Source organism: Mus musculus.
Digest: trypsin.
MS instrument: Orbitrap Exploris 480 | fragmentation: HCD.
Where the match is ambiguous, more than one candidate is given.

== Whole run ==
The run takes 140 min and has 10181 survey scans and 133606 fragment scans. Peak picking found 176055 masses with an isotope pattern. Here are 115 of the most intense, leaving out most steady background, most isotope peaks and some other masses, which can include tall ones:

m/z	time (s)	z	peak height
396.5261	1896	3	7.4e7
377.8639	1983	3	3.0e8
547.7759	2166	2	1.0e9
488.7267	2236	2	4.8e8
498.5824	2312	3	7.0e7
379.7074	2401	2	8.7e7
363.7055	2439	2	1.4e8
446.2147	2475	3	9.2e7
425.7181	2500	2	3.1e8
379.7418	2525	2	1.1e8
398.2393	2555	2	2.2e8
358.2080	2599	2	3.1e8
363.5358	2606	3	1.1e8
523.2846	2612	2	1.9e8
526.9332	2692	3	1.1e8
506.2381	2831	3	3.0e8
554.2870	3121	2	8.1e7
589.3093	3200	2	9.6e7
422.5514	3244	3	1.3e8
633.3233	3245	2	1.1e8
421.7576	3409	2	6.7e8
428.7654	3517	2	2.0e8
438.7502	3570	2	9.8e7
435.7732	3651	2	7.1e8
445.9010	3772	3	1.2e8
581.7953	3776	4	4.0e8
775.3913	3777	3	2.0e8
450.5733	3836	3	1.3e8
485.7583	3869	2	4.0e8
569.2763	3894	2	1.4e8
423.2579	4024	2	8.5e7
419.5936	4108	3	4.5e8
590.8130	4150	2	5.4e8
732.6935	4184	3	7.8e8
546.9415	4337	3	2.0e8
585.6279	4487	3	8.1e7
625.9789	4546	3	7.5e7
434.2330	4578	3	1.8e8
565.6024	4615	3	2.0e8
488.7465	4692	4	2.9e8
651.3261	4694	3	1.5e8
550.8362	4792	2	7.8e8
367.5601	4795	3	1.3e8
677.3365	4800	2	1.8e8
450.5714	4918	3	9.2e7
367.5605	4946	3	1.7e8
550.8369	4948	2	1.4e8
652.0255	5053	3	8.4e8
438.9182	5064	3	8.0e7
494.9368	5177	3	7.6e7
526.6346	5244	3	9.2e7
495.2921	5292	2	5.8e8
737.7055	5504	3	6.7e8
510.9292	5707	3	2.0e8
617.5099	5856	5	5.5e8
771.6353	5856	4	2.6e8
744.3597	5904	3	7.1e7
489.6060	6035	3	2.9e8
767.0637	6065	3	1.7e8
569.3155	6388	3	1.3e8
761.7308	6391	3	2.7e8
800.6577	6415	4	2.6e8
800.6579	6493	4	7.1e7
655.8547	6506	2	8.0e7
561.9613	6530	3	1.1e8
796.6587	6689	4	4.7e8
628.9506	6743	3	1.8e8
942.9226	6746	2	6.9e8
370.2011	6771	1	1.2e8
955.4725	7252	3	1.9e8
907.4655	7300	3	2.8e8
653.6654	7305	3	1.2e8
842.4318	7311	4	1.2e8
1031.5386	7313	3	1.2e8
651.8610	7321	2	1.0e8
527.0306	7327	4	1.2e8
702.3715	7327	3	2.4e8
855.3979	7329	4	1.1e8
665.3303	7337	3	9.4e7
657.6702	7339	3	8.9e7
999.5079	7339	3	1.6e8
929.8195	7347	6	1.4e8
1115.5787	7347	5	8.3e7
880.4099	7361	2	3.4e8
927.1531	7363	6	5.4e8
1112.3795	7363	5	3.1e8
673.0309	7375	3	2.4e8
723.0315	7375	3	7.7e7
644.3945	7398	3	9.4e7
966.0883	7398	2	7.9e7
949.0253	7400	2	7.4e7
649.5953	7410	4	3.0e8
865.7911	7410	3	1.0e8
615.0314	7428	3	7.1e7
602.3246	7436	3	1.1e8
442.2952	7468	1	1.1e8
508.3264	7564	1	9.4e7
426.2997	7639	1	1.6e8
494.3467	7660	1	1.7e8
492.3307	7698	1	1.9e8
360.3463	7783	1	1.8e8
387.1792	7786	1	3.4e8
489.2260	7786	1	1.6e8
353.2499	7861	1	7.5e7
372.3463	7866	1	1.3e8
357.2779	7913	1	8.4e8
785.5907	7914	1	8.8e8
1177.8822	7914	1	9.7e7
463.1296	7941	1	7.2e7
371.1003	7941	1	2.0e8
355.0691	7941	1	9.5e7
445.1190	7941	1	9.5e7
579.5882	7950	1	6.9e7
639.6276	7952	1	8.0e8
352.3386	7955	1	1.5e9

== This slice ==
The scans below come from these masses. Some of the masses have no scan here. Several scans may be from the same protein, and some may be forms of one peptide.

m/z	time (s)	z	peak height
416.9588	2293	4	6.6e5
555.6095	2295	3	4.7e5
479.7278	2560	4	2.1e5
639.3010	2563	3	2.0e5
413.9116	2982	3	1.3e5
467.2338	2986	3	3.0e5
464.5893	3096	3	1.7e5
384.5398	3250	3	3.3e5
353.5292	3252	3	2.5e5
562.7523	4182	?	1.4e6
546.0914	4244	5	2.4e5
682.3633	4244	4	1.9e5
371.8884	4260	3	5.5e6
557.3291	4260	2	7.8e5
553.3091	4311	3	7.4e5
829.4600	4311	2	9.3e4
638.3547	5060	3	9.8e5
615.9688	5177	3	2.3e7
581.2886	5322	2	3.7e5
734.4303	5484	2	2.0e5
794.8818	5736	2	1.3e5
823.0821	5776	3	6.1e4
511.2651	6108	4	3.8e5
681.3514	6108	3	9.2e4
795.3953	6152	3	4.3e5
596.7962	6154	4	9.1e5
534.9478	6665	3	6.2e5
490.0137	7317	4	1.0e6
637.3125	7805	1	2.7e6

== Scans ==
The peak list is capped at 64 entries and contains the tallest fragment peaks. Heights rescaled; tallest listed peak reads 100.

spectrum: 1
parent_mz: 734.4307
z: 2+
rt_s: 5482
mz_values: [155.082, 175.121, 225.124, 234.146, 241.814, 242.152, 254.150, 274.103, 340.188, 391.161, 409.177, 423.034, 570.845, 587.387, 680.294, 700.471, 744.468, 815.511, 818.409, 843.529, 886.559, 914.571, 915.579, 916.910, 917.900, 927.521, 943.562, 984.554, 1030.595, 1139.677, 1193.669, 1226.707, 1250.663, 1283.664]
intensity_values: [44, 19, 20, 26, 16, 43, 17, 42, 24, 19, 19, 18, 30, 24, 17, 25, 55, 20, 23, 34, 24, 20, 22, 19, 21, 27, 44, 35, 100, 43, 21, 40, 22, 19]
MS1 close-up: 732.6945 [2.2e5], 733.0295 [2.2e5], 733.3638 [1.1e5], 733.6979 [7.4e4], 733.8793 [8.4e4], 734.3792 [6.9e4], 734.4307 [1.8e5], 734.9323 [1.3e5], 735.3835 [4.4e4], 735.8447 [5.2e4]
ID: LQSPQAVLQLGVSK [high]
Source protein: COMM domain-containing protein 10 (Commd10, Q8JZY2)
Peaks accounted for: 234.146 = y2 | 744.468 = y7 | 843.529 = y8 | 914.571 = y9 | 1139.677 = y11 | 1226.707 = y12 | 242.152 = b2 | 225.124 = b2-NH3 | 915.579 = y9 13C

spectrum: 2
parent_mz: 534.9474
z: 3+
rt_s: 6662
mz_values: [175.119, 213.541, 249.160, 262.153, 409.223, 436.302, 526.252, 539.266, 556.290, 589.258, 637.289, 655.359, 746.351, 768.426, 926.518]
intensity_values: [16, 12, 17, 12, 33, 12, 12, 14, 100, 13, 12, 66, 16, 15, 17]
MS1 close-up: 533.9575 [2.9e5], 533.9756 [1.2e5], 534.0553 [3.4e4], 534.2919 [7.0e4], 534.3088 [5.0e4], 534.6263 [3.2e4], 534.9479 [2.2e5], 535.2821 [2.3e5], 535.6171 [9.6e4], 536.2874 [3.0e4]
ID: YLSNQASALVFFSR [very high]
Source protein: Alpha-N-acetylgalactosaminidase (Naga, Q9QWR8)
Peaks accounted for: 175.119 = y1 | 262.153 = y2 | 409.223 = y3 | 556.290 = y4 | 655.359 = y5 | 926.518 = y8 | 539.266 = y4-NH3 | 589.258 = b5-NH3 | 746.351 = b7-H2O | 249.160 = a2

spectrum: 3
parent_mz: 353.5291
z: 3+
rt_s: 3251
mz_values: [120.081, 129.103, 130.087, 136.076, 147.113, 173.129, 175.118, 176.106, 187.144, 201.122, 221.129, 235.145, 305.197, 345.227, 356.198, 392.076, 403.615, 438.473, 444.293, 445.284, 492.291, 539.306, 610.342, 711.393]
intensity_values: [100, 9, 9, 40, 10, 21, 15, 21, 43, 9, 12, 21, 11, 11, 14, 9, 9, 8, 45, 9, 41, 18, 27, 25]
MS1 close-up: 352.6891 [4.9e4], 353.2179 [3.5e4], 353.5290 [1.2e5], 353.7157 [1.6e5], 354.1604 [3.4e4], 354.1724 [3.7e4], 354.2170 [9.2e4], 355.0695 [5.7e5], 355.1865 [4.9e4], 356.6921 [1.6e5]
ID: FTVTAGHLGR [very high]
Source protein: Zinc finger ZZ-type and EF-hand domain-containing protein 1 (Zzef1, Q5SSH7)
Peaks accounted for: 175.118 = y1 | 345.227 = y3 | 539.306 = y5 | 610.342 = y6 | 711.393 = y7 | 356.198 = y7^2+ | 221.129 = a2 | 173.129 = int TV-CO | 201.122 = int TV | 120.081 = F immonium

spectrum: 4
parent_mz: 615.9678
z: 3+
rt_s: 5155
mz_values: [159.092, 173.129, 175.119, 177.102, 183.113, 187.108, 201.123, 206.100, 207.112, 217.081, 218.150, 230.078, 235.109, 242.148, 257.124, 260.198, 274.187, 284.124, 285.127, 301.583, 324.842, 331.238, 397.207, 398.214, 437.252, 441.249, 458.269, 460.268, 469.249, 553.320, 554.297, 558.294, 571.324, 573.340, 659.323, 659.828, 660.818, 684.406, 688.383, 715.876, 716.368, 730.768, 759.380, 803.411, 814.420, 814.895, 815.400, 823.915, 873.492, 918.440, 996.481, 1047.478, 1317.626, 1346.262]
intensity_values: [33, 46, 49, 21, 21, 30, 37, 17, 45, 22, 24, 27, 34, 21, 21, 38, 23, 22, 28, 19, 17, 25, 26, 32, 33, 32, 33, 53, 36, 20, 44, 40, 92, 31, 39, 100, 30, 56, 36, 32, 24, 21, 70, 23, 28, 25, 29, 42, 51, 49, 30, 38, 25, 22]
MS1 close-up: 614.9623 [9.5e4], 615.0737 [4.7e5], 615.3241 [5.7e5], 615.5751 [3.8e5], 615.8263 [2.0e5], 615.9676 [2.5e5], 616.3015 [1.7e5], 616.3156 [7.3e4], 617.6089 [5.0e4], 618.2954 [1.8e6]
ID: EKEAVLEEDDDLWVR [very high]
Source protein: Syntaxin-binding protein 3 (Stxbp3, Q60770)
Peaks accounted for: 175.119 = y1 | 274.187 = y2 | 460.268 = y3 | 573.340 = y4 | 688.383 = y5 | 803.411 = y6 | 918.440 = y7 | 1047.478 = y8 | 159.092 = W immonium

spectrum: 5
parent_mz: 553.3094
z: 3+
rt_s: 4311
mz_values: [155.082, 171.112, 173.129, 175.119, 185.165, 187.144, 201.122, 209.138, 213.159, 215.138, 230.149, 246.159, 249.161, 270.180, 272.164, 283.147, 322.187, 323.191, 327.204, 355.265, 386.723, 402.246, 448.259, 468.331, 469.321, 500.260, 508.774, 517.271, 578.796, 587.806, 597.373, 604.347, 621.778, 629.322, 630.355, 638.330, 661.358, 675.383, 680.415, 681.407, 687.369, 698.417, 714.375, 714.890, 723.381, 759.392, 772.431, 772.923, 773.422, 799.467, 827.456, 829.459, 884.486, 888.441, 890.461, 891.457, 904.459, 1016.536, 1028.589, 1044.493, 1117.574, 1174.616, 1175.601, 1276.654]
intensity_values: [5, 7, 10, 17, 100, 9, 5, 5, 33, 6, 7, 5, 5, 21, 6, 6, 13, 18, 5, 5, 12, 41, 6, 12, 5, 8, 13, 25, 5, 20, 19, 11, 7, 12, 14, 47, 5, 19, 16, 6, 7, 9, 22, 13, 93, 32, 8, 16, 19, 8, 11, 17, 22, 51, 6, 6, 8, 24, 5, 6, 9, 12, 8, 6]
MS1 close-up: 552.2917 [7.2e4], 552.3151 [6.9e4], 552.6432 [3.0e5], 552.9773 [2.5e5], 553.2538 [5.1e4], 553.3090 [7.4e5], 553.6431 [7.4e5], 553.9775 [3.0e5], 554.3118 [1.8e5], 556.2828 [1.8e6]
ID: LVGLTGTKEEIDGVAR [very high]
Source protein: Protein SCO1 homolog, mitochondrial (Sco1, Q5SUC9)
Peaks accounted for: 175.119 = y1 | 246.159 = y2 | 402.246 = y4 | 517.271 = y5 | 630.355 = y6 | 759.392 = y7 | 888.441 = y8 | 1016.536 = y9 | 508.774 = y9^2+ | 1117.574 = y10 | 1174.616 = y11 | 587.806 = y11^2+ | 638.330 = y12^2+ | 723.381 = y14^2+ | 772.923 = y15^2+ | 213.159 = b2 | 270.180 = b3 | 500.260 = y9-NH3^2+ | 578.796 = y11-H2O^2+ | 629.322 = y12-H2O^2+ | 714.375 = y14-H2O^2+ | 185.165 = a2 | 171.112 = int GL | 187.144 = int LT-CO | 215.138 = int LT | 230.149 = int TK | 773.422 = y15^2+ 13C
Likely interfering peptide: RVLVETEGPAGVAVMK (3+, m/z 552.64): 448.259 = y4 | 468.331 = b4 | 597.373 = b5 | 604.347 = y6 | 675.383 = y7 | 698.417 = b6 | 827.456 = b7 | 829.459 = y9 | 884.486 = b8

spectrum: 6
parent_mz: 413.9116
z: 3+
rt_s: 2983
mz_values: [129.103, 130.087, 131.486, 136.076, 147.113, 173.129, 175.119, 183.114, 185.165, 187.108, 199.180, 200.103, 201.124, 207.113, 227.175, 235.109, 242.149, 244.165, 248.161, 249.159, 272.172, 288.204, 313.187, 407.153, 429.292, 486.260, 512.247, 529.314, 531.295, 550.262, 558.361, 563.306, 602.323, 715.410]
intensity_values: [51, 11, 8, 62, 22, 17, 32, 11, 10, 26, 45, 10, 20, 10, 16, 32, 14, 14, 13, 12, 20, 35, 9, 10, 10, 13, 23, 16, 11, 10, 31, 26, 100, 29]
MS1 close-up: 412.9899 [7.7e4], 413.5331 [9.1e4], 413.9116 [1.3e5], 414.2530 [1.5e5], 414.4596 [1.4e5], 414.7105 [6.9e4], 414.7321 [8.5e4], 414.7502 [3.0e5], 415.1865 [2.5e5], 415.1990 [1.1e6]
ID: no peptide assigned

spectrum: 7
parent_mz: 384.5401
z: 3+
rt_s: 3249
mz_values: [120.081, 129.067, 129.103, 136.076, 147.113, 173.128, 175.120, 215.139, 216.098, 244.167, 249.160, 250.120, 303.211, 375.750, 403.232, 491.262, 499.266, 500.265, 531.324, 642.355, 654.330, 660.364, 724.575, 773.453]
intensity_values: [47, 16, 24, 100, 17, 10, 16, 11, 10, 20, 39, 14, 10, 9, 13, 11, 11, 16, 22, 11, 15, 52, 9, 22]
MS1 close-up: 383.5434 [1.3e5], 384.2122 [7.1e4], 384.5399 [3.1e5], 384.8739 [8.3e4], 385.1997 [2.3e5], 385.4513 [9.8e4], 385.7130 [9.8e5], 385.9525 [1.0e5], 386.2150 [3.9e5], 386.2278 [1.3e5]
ID: TNYLELDRK [very high]
Source protein: Syntaxin-binding protein 3 (Stxbp3, Q60770)
Peaks accounted for: 147.113 = y1 | 303.211 = y2 | 531.324 = y4 | 660.364 = y5 | 773.453 = y6 | 216.098 = b2 | 129.103 = y1-H2O | 642.355 = y5-H2O | 136.076 = Y immonium

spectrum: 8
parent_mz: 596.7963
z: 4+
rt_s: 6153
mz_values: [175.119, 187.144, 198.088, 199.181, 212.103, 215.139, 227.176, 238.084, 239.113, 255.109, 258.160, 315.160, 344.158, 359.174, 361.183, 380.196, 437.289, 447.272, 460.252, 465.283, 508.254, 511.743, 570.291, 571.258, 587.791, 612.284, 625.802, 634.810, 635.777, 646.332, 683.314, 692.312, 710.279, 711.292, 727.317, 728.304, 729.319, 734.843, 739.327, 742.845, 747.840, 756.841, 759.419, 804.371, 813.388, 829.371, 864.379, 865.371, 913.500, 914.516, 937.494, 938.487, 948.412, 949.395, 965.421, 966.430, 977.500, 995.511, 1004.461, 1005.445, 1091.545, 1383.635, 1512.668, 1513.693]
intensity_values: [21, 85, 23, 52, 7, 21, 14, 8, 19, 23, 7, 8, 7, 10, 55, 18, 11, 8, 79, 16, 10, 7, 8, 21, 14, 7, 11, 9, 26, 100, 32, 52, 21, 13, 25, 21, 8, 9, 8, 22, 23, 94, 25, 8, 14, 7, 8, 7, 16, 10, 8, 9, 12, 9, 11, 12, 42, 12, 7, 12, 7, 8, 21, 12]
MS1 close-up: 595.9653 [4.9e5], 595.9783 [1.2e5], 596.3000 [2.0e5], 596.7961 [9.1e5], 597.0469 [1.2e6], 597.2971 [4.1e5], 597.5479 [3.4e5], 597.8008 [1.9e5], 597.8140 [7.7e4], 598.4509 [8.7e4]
ID: EIHQFNRDVEDEILWVGER [very high]
Source protein: Spectrin beta chain, non-erythrocytic 1 (Sptbn1, Q62261)
Peaks accounted for: 175.119 = y1 | 361.183 = y3 | 460.252 = y4 | 646.332 = y5 | 759.419 = y6 | 380.196 = b3 | 508.254 = b4 | 570.291 = b9^2+ | 634.810 = b10^2+ | 1383.635 = b11 | 692.312 = b11^2+ | 1512.668 = b12 | 756.841 = b12^2+ | 813.388 = b13^2+ | 344.158 = y3-NH3 | 315.160 = y5-NH3^2+ | 511.743 = b8-H2O^2+ | 625.802 = b10-H2O^2+ | 683.314 = b11-H2O^2+ | 747.840 = b12-H2O^2+ | 804.371 = b13-H2O^2+ | 215.139 = a2 | 199.181 = int IL-CO | 227.176 = int IL

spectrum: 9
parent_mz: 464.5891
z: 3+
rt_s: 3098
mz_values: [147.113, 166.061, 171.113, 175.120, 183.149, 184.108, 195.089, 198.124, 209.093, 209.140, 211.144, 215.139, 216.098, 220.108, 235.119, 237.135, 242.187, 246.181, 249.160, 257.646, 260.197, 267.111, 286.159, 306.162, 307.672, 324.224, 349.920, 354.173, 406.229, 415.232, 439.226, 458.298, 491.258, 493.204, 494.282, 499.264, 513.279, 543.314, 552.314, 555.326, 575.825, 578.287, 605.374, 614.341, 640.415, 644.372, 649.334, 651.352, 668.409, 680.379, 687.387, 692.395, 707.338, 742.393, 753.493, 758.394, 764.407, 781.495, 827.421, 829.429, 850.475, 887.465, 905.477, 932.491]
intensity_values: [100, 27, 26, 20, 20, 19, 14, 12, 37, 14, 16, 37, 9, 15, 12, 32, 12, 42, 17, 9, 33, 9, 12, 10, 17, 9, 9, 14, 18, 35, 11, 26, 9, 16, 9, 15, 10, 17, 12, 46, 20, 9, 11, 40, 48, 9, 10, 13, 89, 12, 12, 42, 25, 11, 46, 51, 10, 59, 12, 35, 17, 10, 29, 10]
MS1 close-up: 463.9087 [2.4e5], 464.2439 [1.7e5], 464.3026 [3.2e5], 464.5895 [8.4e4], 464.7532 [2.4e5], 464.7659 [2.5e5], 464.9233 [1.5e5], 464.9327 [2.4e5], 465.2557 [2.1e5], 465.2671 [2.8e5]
ID: IGHPHGLQITYR [moderate]
Source protein: Arf-GAP with dual PH domain-containing protein 2 (Adap2, Q8R2V5), if the peptide is right
Peaks accounted for: 175.120 = y1 | 439.226 = y3 | 552.314 = y4 | 680.379 = y5 | 850.475 = y7 | 494.282 = y8^2+ | 171.113 = b2

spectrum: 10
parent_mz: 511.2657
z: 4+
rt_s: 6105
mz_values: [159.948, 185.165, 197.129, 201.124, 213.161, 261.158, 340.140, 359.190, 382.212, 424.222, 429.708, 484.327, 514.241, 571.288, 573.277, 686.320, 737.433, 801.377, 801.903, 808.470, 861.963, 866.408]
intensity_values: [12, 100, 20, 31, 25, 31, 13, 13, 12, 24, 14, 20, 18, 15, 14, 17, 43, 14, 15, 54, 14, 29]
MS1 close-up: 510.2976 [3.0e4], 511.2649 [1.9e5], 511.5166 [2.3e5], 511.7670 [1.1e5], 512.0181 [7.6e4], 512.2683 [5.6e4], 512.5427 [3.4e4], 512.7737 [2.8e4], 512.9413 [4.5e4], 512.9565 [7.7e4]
ID: VLVEFNHKELFDFYNK [high]
Source protein: COMM domain-containing protein 10 (Commd10, Q8JZY2)
Peaks accounted for: 261.158 = y2 | 424.222 = y3 | 571.288 = y4 | 686.320 = y5 | 801.377 = y12^2+ | 213.161 = b2 | 185.165 = a2

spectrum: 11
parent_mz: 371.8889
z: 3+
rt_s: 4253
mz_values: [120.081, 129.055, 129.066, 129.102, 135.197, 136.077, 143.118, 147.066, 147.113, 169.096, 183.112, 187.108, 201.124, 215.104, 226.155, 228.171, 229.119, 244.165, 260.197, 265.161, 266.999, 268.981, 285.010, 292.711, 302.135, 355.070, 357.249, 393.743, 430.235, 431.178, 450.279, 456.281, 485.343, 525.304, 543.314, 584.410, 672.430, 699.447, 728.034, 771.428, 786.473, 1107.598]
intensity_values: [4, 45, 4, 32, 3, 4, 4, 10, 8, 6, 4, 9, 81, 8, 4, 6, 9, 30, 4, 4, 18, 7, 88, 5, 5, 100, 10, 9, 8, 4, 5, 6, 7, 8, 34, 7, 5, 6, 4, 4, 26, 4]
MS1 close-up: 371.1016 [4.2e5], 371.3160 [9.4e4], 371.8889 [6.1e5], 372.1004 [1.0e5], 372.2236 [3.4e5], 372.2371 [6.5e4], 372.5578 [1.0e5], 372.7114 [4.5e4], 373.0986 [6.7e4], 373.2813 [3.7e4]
ID: VDISDVKIPK [very high]
Source protein: Large ribosomal subunit protein eL6 (Rpl6, P47911)
Peaks accounted for: 147.113 = y1 | 244.165 = y2 | 357.249 = y3 | 485.343 = y4 | 584.410 = y5 | 292.711 = y5^2+ | 699.447 = y6 | 786.473 = y7 | 393.743 = y7^2+ | 450.279 = y8^2+ | 215.104 = b2 | 129.102 = y1-H2O | 226.155 = y2-H2O | 187.108 = a2

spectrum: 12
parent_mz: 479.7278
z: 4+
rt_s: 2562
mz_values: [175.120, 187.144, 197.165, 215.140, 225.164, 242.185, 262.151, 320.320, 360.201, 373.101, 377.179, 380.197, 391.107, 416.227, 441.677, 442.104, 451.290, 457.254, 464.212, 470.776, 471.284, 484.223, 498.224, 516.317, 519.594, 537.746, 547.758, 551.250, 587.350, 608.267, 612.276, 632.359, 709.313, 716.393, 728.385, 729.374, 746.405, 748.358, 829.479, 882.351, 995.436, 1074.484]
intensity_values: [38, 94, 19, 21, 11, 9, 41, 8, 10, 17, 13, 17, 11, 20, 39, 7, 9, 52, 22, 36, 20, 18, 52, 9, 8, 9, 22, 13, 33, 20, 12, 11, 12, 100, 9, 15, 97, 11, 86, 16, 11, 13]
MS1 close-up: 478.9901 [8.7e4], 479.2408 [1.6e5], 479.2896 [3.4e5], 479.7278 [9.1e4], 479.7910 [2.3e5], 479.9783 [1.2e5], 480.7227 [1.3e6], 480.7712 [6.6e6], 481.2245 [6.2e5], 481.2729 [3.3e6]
ID: YNHSHDQLVLTGSSDSR [very high]
Source protein: EARP and GARP complex-interacting protein 1 (Eipr1, Q8K0G5)
Peaks accounted for: 175.120 = y1 | 262.151 = y2 | 377.179 = y3 | 464.212 = y4 | 551.250 = y5 | 608.267 = y6 | 709.313 = y7 | 882.351 = b7 | 441.677 = b7^2+ | 995.436 = b8 | 498.224 = b8^2+ | 547.758 = b9^2+

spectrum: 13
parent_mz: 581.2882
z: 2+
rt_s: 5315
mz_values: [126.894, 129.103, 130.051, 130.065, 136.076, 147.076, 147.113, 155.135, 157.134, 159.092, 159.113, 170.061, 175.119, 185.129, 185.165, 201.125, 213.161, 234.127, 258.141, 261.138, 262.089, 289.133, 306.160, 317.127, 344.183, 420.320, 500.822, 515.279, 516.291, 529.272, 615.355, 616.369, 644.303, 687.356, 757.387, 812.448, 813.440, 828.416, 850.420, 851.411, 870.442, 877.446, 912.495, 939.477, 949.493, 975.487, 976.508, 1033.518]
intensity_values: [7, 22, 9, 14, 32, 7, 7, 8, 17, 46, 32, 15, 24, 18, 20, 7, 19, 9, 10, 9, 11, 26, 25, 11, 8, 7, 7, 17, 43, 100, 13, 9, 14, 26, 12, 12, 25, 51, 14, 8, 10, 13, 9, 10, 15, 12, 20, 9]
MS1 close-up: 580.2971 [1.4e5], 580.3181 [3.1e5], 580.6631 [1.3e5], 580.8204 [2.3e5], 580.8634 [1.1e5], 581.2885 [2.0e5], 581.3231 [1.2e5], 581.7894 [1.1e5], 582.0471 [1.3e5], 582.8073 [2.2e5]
ID: WFALDPQER [very high]
Source protein: Arf-GAP with dual PH domain-containing protein 2 (Adap2, Q8R2V5)
Peaks accounted for: 175.119 = y1 | 529.272 = y4 | 644.303 = y5 | 757.387 = y6 | 828.416 = y7 | 975.487 = y8 | 306.160 = a2 | 159.092 = W immonium

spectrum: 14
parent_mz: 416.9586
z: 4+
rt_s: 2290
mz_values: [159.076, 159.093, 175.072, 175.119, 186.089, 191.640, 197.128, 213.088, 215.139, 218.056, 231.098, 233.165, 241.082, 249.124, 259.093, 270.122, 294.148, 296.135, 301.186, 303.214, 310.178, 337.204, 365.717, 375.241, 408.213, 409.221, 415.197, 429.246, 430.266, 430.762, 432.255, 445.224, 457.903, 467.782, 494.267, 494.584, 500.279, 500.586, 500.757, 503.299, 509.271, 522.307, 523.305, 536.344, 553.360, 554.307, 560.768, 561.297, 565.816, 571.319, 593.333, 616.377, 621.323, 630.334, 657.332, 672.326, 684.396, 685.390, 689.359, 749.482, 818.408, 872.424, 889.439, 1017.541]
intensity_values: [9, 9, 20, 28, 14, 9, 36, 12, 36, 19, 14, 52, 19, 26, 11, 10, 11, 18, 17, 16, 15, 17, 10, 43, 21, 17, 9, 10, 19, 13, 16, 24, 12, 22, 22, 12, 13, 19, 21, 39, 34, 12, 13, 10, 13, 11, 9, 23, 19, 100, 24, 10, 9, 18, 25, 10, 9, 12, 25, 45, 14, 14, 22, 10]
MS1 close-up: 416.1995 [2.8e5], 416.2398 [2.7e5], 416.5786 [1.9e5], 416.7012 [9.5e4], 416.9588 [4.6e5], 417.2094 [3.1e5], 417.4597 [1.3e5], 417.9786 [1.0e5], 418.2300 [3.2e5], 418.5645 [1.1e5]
ID: FEEEIKAEQEERK [very high]
Source protein: EF-hand domain-containing protein D2 (Efhd2, Q9D8Y0)
Peaks accounted for: 303.214 = y2 | 432.255 = y3 | 561.297 = y4 | 689.359 = y5 | 818.408 = y6 | 889.439 = y7 | 445.224 = y7^2+ | 1017.541 = y8 | 509.271 = y8^2+ | 565.816 = y9^2+ | 630.334 = y10^2+ | 672.326 = y5-NH3 | 872.424 = y7-NH3 | 500.757 = y8-NH3^2+ | 621.323 = y10-H2O^2+ | 249.124 = a2 | 415.197 = int EER

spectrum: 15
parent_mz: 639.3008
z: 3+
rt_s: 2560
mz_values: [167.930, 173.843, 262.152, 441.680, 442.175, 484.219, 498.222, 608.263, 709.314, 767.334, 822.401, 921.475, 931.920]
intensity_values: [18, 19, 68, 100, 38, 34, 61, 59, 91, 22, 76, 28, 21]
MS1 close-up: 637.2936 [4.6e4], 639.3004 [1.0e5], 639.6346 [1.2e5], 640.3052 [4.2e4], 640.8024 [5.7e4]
The same neutral mass as scan 12, at another charge and at about the same time. The peaks in common include that scan's b7^2+, b8^2+, y2, y6 and y7.
ID: YNHSHDQLVLTGSSDSR [high]
Source protein: EARP and GARP complex-interacting protein 1 (Eipr1, Q8K0G5)
Peaks accounted for: 262.152 = y2 | 608.263 = y6 | 709.314 = y7 | 822.401 = y8 | 921.475 = y9 | 441.680 = b7^2+ | 498.222 = b8^2+

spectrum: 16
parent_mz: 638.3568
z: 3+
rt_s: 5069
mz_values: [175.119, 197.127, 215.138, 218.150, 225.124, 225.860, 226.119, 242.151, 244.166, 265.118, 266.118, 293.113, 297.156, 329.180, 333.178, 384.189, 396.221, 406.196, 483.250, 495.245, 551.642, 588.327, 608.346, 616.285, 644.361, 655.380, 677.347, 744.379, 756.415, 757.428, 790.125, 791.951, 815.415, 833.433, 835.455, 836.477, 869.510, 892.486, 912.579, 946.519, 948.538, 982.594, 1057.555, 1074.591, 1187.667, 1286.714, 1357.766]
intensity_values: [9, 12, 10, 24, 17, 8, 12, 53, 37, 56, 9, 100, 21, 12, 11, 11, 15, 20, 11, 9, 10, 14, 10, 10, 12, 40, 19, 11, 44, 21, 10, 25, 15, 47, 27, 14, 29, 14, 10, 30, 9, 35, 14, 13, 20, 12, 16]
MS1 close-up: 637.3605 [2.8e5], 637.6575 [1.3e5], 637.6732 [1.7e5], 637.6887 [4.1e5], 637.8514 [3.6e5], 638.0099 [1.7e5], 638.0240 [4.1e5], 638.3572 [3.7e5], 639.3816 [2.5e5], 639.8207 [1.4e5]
ID: LQSPQAVLQLGVSKEDAK at M+2 [very high]
Source protein: COMM domain-containing protein 10 (Commd10, Q8JZY2)
Peaks accounted for: 218.150 = y2 | 333.178 = y3 | 677.347 = y6 | 833.433 = y8 | 946.519 = y9 | 1074.591 = y10 | 1187.667 = y11 | 1286.714 = y12 | 1357.766 = y13 | 791.951 = y15^2+ | 835.455 = y16^2+ | 242.151 = b2 | 329.180 = b3 | 815.415 = y8-H2O | 1057.555 = y10-NH3 | 225.124 = b2-NH3 | 297.156 = int PQA | 384.189 = int SPQA | 396.221 = int PQAV

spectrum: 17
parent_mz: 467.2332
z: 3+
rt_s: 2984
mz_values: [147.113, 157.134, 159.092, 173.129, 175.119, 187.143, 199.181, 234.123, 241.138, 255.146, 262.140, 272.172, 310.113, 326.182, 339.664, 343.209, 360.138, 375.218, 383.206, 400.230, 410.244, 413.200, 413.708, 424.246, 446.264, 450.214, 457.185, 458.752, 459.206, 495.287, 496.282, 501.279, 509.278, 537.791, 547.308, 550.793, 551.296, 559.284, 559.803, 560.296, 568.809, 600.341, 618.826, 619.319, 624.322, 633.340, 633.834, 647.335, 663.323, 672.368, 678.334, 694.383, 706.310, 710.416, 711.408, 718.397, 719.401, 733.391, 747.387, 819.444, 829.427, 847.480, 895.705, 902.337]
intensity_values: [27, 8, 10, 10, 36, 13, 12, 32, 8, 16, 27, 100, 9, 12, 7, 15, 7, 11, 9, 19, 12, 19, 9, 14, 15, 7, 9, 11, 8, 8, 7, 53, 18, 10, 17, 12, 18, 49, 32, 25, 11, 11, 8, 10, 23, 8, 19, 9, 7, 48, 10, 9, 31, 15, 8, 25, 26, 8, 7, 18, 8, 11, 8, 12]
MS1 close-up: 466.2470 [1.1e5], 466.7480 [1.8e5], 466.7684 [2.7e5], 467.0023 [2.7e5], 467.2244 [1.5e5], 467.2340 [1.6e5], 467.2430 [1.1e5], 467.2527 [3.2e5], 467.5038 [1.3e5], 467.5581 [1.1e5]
ID: YERQEFTAIDK [high]
Source protein: Arf-GAP with dual PH domain-containing protein 2 (Adap2, Q8R2V5)
Peaks accounted for: 147.113 = y1 | 262.140 = y2 | 375.218 = y3 | 446.264 = y4 | 547.308 = y5 | 694.383 = y6 | 618.826 = y10^2+ | 706.310 = b5

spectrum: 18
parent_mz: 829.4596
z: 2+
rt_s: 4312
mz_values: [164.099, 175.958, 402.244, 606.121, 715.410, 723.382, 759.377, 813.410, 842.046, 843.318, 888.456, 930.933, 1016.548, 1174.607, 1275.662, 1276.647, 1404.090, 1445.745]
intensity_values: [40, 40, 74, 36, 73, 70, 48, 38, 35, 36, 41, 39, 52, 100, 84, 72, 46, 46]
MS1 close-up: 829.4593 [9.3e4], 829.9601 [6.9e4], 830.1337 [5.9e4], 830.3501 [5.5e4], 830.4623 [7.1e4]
Same neutral mass as scan 5, at another charge and at about the same time. The peaks in common include scan 5's y4, y8, y9, y11 and y14^2+.
ID: LVGLTGTKEEIDGVAR [high]
Source protein: Protein SCO1 homolog, mitochondrial (Sco1, Q5SUC9)
Peaks accounted for: 402.244 = y4 | 888.456 = y8 | 1016.548 = y9 | 1174.607 = y11 | 1275.662 = y12 | 1445.745 = y14 | 723.382 = y14^2+

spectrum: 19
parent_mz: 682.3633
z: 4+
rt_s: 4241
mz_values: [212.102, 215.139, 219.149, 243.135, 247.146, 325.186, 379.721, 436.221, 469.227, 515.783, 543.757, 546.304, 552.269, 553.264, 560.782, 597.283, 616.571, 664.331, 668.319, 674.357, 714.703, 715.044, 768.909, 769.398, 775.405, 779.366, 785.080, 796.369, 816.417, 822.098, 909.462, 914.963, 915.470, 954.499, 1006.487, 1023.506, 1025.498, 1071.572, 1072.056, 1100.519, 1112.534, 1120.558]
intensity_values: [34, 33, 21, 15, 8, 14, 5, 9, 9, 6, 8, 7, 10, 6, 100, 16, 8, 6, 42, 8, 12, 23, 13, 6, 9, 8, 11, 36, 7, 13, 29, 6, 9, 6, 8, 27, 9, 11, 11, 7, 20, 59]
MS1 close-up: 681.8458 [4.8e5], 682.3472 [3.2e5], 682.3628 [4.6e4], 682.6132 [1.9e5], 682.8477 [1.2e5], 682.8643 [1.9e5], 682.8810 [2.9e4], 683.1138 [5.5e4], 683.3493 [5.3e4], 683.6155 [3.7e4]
ID: VFQPLPHENKPLTLSSYQTNKER [high]
Source protein: Cystatin-B (Cstb, Q62426)
Peaks accounted for: 546.304 = y4 | 775.405 = y6 | 1025.498 = y8 | 1112.534 = y9 | 768.909 = y13^2+ | 954.499 = y16^2+ | 1071.572 = y18^2+ | 714.703 = y18^3+ | 247.146 = b2 | 219.149 = a2 | 715.044 = y18^3+ 13C
Likely interfering peptide: LEPNLQAQMYR (2+, m/z 681.85): 243.135 = b2 | 469.227 = y3 | 597.283 = y4 | 668.319 = y5 | 909.462 = y7 | 1023.506 = y8 | 1120.558 = y9

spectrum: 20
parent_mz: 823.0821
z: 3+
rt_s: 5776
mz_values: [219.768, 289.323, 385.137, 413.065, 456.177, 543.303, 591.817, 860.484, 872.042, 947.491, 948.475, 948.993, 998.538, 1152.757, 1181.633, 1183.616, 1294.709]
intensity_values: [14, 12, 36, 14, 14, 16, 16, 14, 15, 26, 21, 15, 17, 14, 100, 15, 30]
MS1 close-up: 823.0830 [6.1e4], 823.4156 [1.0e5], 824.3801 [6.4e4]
ID: QSDAAVEEETILPHSSSVAEVLR [low]
Source protein: Thyroid hormone receptor interactor 11 (Trip11, B2RY51), if the peptide is right
Peaks accounted for: 860.484 = y8 | 1181.633 = y11 | 1294.709 = y12 | 948.475 = y17^2+ | 385.137 = b4-NH3 | 456.177 = b5-NH3

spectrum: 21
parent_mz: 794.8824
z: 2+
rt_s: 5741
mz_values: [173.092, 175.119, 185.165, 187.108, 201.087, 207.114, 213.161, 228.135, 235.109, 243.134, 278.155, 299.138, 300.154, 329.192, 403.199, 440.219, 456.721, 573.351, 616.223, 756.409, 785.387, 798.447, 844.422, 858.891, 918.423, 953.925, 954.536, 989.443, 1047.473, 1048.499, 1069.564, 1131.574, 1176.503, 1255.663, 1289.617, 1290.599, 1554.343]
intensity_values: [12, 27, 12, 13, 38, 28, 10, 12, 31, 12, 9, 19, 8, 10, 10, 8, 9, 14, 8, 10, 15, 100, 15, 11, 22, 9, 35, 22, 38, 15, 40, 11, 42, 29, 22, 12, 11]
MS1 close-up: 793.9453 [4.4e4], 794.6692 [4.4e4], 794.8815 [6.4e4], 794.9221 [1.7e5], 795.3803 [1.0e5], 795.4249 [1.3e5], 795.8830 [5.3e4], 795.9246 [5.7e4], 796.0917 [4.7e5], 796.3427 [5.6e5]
Relative to scan 4, the neutral mass is about 257.13 Da lighter. Recurring here: that scan's y1, y4, y7 and y8.
ID: EAVLEEDDDLWVR [high]
Source protein: Syntaxin-binding protein 3 (Stxbp3, Q60770)
Peaks accounted for: 175.119 = y1 | 573.351 = y4 | 918.423 = y7 | 1047.473 = y8 | 1176.503 = y9 | 1289.617 = y10 | 201.087 = b2 | 300.154 = b3 | 785.387 = y6-H2O | 173.092 = a2
Likely interfering peptide: AYVSVDGVPQGILDR (2+, m/z 794.92): 235.109 = b2 | 798.447 = y7 | 954.536 = y9 | 1069.564 = y10 | 1255.663 = y12

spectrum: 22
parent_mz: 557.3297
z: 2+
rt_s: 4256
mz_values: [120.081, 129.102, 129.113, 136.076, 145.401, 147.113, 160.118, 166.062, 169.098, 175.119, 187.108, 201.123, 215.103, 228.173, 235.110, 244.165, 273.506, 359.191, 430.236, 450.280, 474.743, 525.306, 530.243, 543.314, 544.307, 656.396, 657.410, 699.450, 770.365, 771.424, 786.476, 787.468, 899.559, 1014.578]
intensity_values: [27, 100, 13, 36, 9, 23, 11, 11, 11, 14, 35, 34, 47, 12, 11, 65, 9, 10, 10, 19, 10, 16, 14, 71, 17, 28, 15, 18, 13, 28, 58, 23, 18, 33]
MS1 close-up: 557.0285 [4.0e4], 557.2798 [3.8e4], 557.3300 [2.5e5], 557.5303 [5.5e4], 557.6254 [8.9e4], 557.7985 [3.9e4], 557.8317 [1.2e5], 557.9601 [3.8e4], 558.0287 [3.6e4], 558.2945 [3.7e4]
The same neutral mass as scan 11, in a different charge state and at about the same time. The peaks in common include that scan's b2, y1, y2, y6, y7 and y8^2+.
ID: VDISDVKIPK [very high]
Source protein: Large ribosomal subunit protein eL6 (Rpl6, P47911)
Peaks accounted for: 147.113 = y1 | 244.165 = y2 | 699.450 = y6 | 786.476 = y7 | 899.559 = y8 | 450.280 = y8^2+ | 1014.578 = y9 | 215.103 = b2 | 530.243 = b5 | 129.102 = y1-H2O | 187.108 = a2

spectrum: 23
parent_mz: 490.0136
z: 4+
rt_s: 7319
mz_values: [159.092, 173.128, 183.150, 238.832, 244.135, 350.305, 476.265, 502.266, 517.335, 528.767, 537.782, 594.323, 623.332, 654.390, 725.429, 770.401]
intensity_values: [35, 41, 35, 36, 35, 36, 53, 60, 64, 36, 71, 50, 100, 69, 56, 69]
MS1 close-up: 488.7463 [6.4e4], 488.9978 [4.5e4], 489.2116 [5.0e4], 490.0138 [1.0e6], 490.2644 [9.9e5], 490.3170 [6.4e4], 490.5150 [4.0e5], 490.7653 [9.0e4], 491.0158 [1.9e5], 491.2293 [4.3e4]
ID: FPHGIAFLADYAHSLGLK [high]
Source protein: Alpha-N-acetylgalactosaminidase (Naga, Q9QWR8)
Peaks accounted for: 517.335 = y5 | 654.390 = y6 | 725.429 = y7 | 502.266 = y9^2+ | 537.782 = y10^2+ | 594.323 = y11^2+ | 623.332 = b6 | 770.401 = b7 | 476.265 = int PHGIA

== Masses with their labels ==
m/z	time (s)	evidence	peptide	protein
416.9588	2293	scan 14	FEEEIKAEQEERK	Efhd2
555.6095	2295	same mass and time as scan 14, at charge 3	FEEEIKAEQEERK	Efhd2
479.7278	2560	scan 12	YNHSHDQLVLTGSSDSR	Eipr1
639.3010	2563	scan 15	YNHSHDQLVLTGSSDSR	Eipr1
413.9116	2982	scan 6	unknown	-
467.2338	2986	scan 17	YERQEFTAIDK	Adap2
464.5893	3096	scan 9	IGHPHGLQITYR (uncertain)	Adap2, if the peptide is right
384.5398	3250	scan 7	TNYLELDRK	Stxbp3
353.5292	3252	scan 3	FTVTAGHLGR	Zzef1
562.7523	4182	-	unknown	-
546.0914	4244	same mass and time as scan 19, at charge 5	VFQPLPHENKPLTLSSYQTNKER	Cstb
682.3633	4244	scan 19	VFQPLPHENKPLTLSSYQTNKER	Cstb
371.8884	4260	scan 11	VDISDVKIPK	Rpl6
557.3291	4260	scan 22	VDISDVKIPK	Rpl6
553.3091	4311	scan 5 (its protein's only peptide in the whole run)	LVGLTGTKEEIDGVAR	Sco1 (rests on one peptide)
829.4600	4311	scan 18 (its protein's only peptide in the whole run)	LVGLTGTKEEIDGVAR	Sco1 (rests on one peptide)
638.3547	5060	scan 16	LQSPQAVLQLGVSKEDAK at M+2	Commd10
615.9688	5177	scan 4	EKEAVLEEDDDLWVR	Stxbp3
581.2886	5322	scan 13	WFALDPQER	Adap2
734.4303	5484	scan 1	LQSPQAVLQLGVSK	Commd10
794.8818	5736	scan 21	EAVLEEDDDLWVR	Stxbp3
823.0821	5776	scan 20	QSDAAVEEETILPHSSSVAEVLR (uncertain)	Trip11, if the peptide is right
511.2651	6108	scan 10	VLVEFNHKELFDFYNK	Commd10
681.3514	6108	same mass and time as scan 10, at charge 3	VLVEFNHKELFDFYNK	Commd10
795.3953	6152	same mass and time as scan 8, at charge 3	EIHQFNRDVEDEILWVGER	Sptbn1
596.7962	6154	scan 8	EIHQFNRDVEDEILWVGER	Sptbn1
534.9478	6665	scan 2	YLSNQASALVFFSR	Naga
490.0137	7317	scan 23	FPHGIAFLADYAHSLGLK	Naga
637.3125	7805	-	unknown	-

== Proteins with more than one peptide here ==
- Scans 1, 10 and 16: 3 peptides of COMM domain-containing protein 10 (Commd10, Q8JZY2). These scans cover residues 153-170 and 175-190 of its 202 residues.
- Scans 2 and 23: 2 peptides of Alpha-N-acetylgalactosaminidase (Naga, Q9QWR8). These scans cover residues 98-115 and 330-343 of its 415 residues.
- Scans 4, 7 and 21: 3 peptides of Syntaxin-binding protein 3 (Stxbp3, Q60770). These scans cover residues 277-291 and 519-527 of its 592 residues.
- Scans 13 and 17: 2 peptides of Arf-GAP with dual PH domain-containing protein 2 (Adap2, Q8R2V5). These scans cover residues 117-127 and 277-285 of its 381 residues. Scan 9 may belong here too.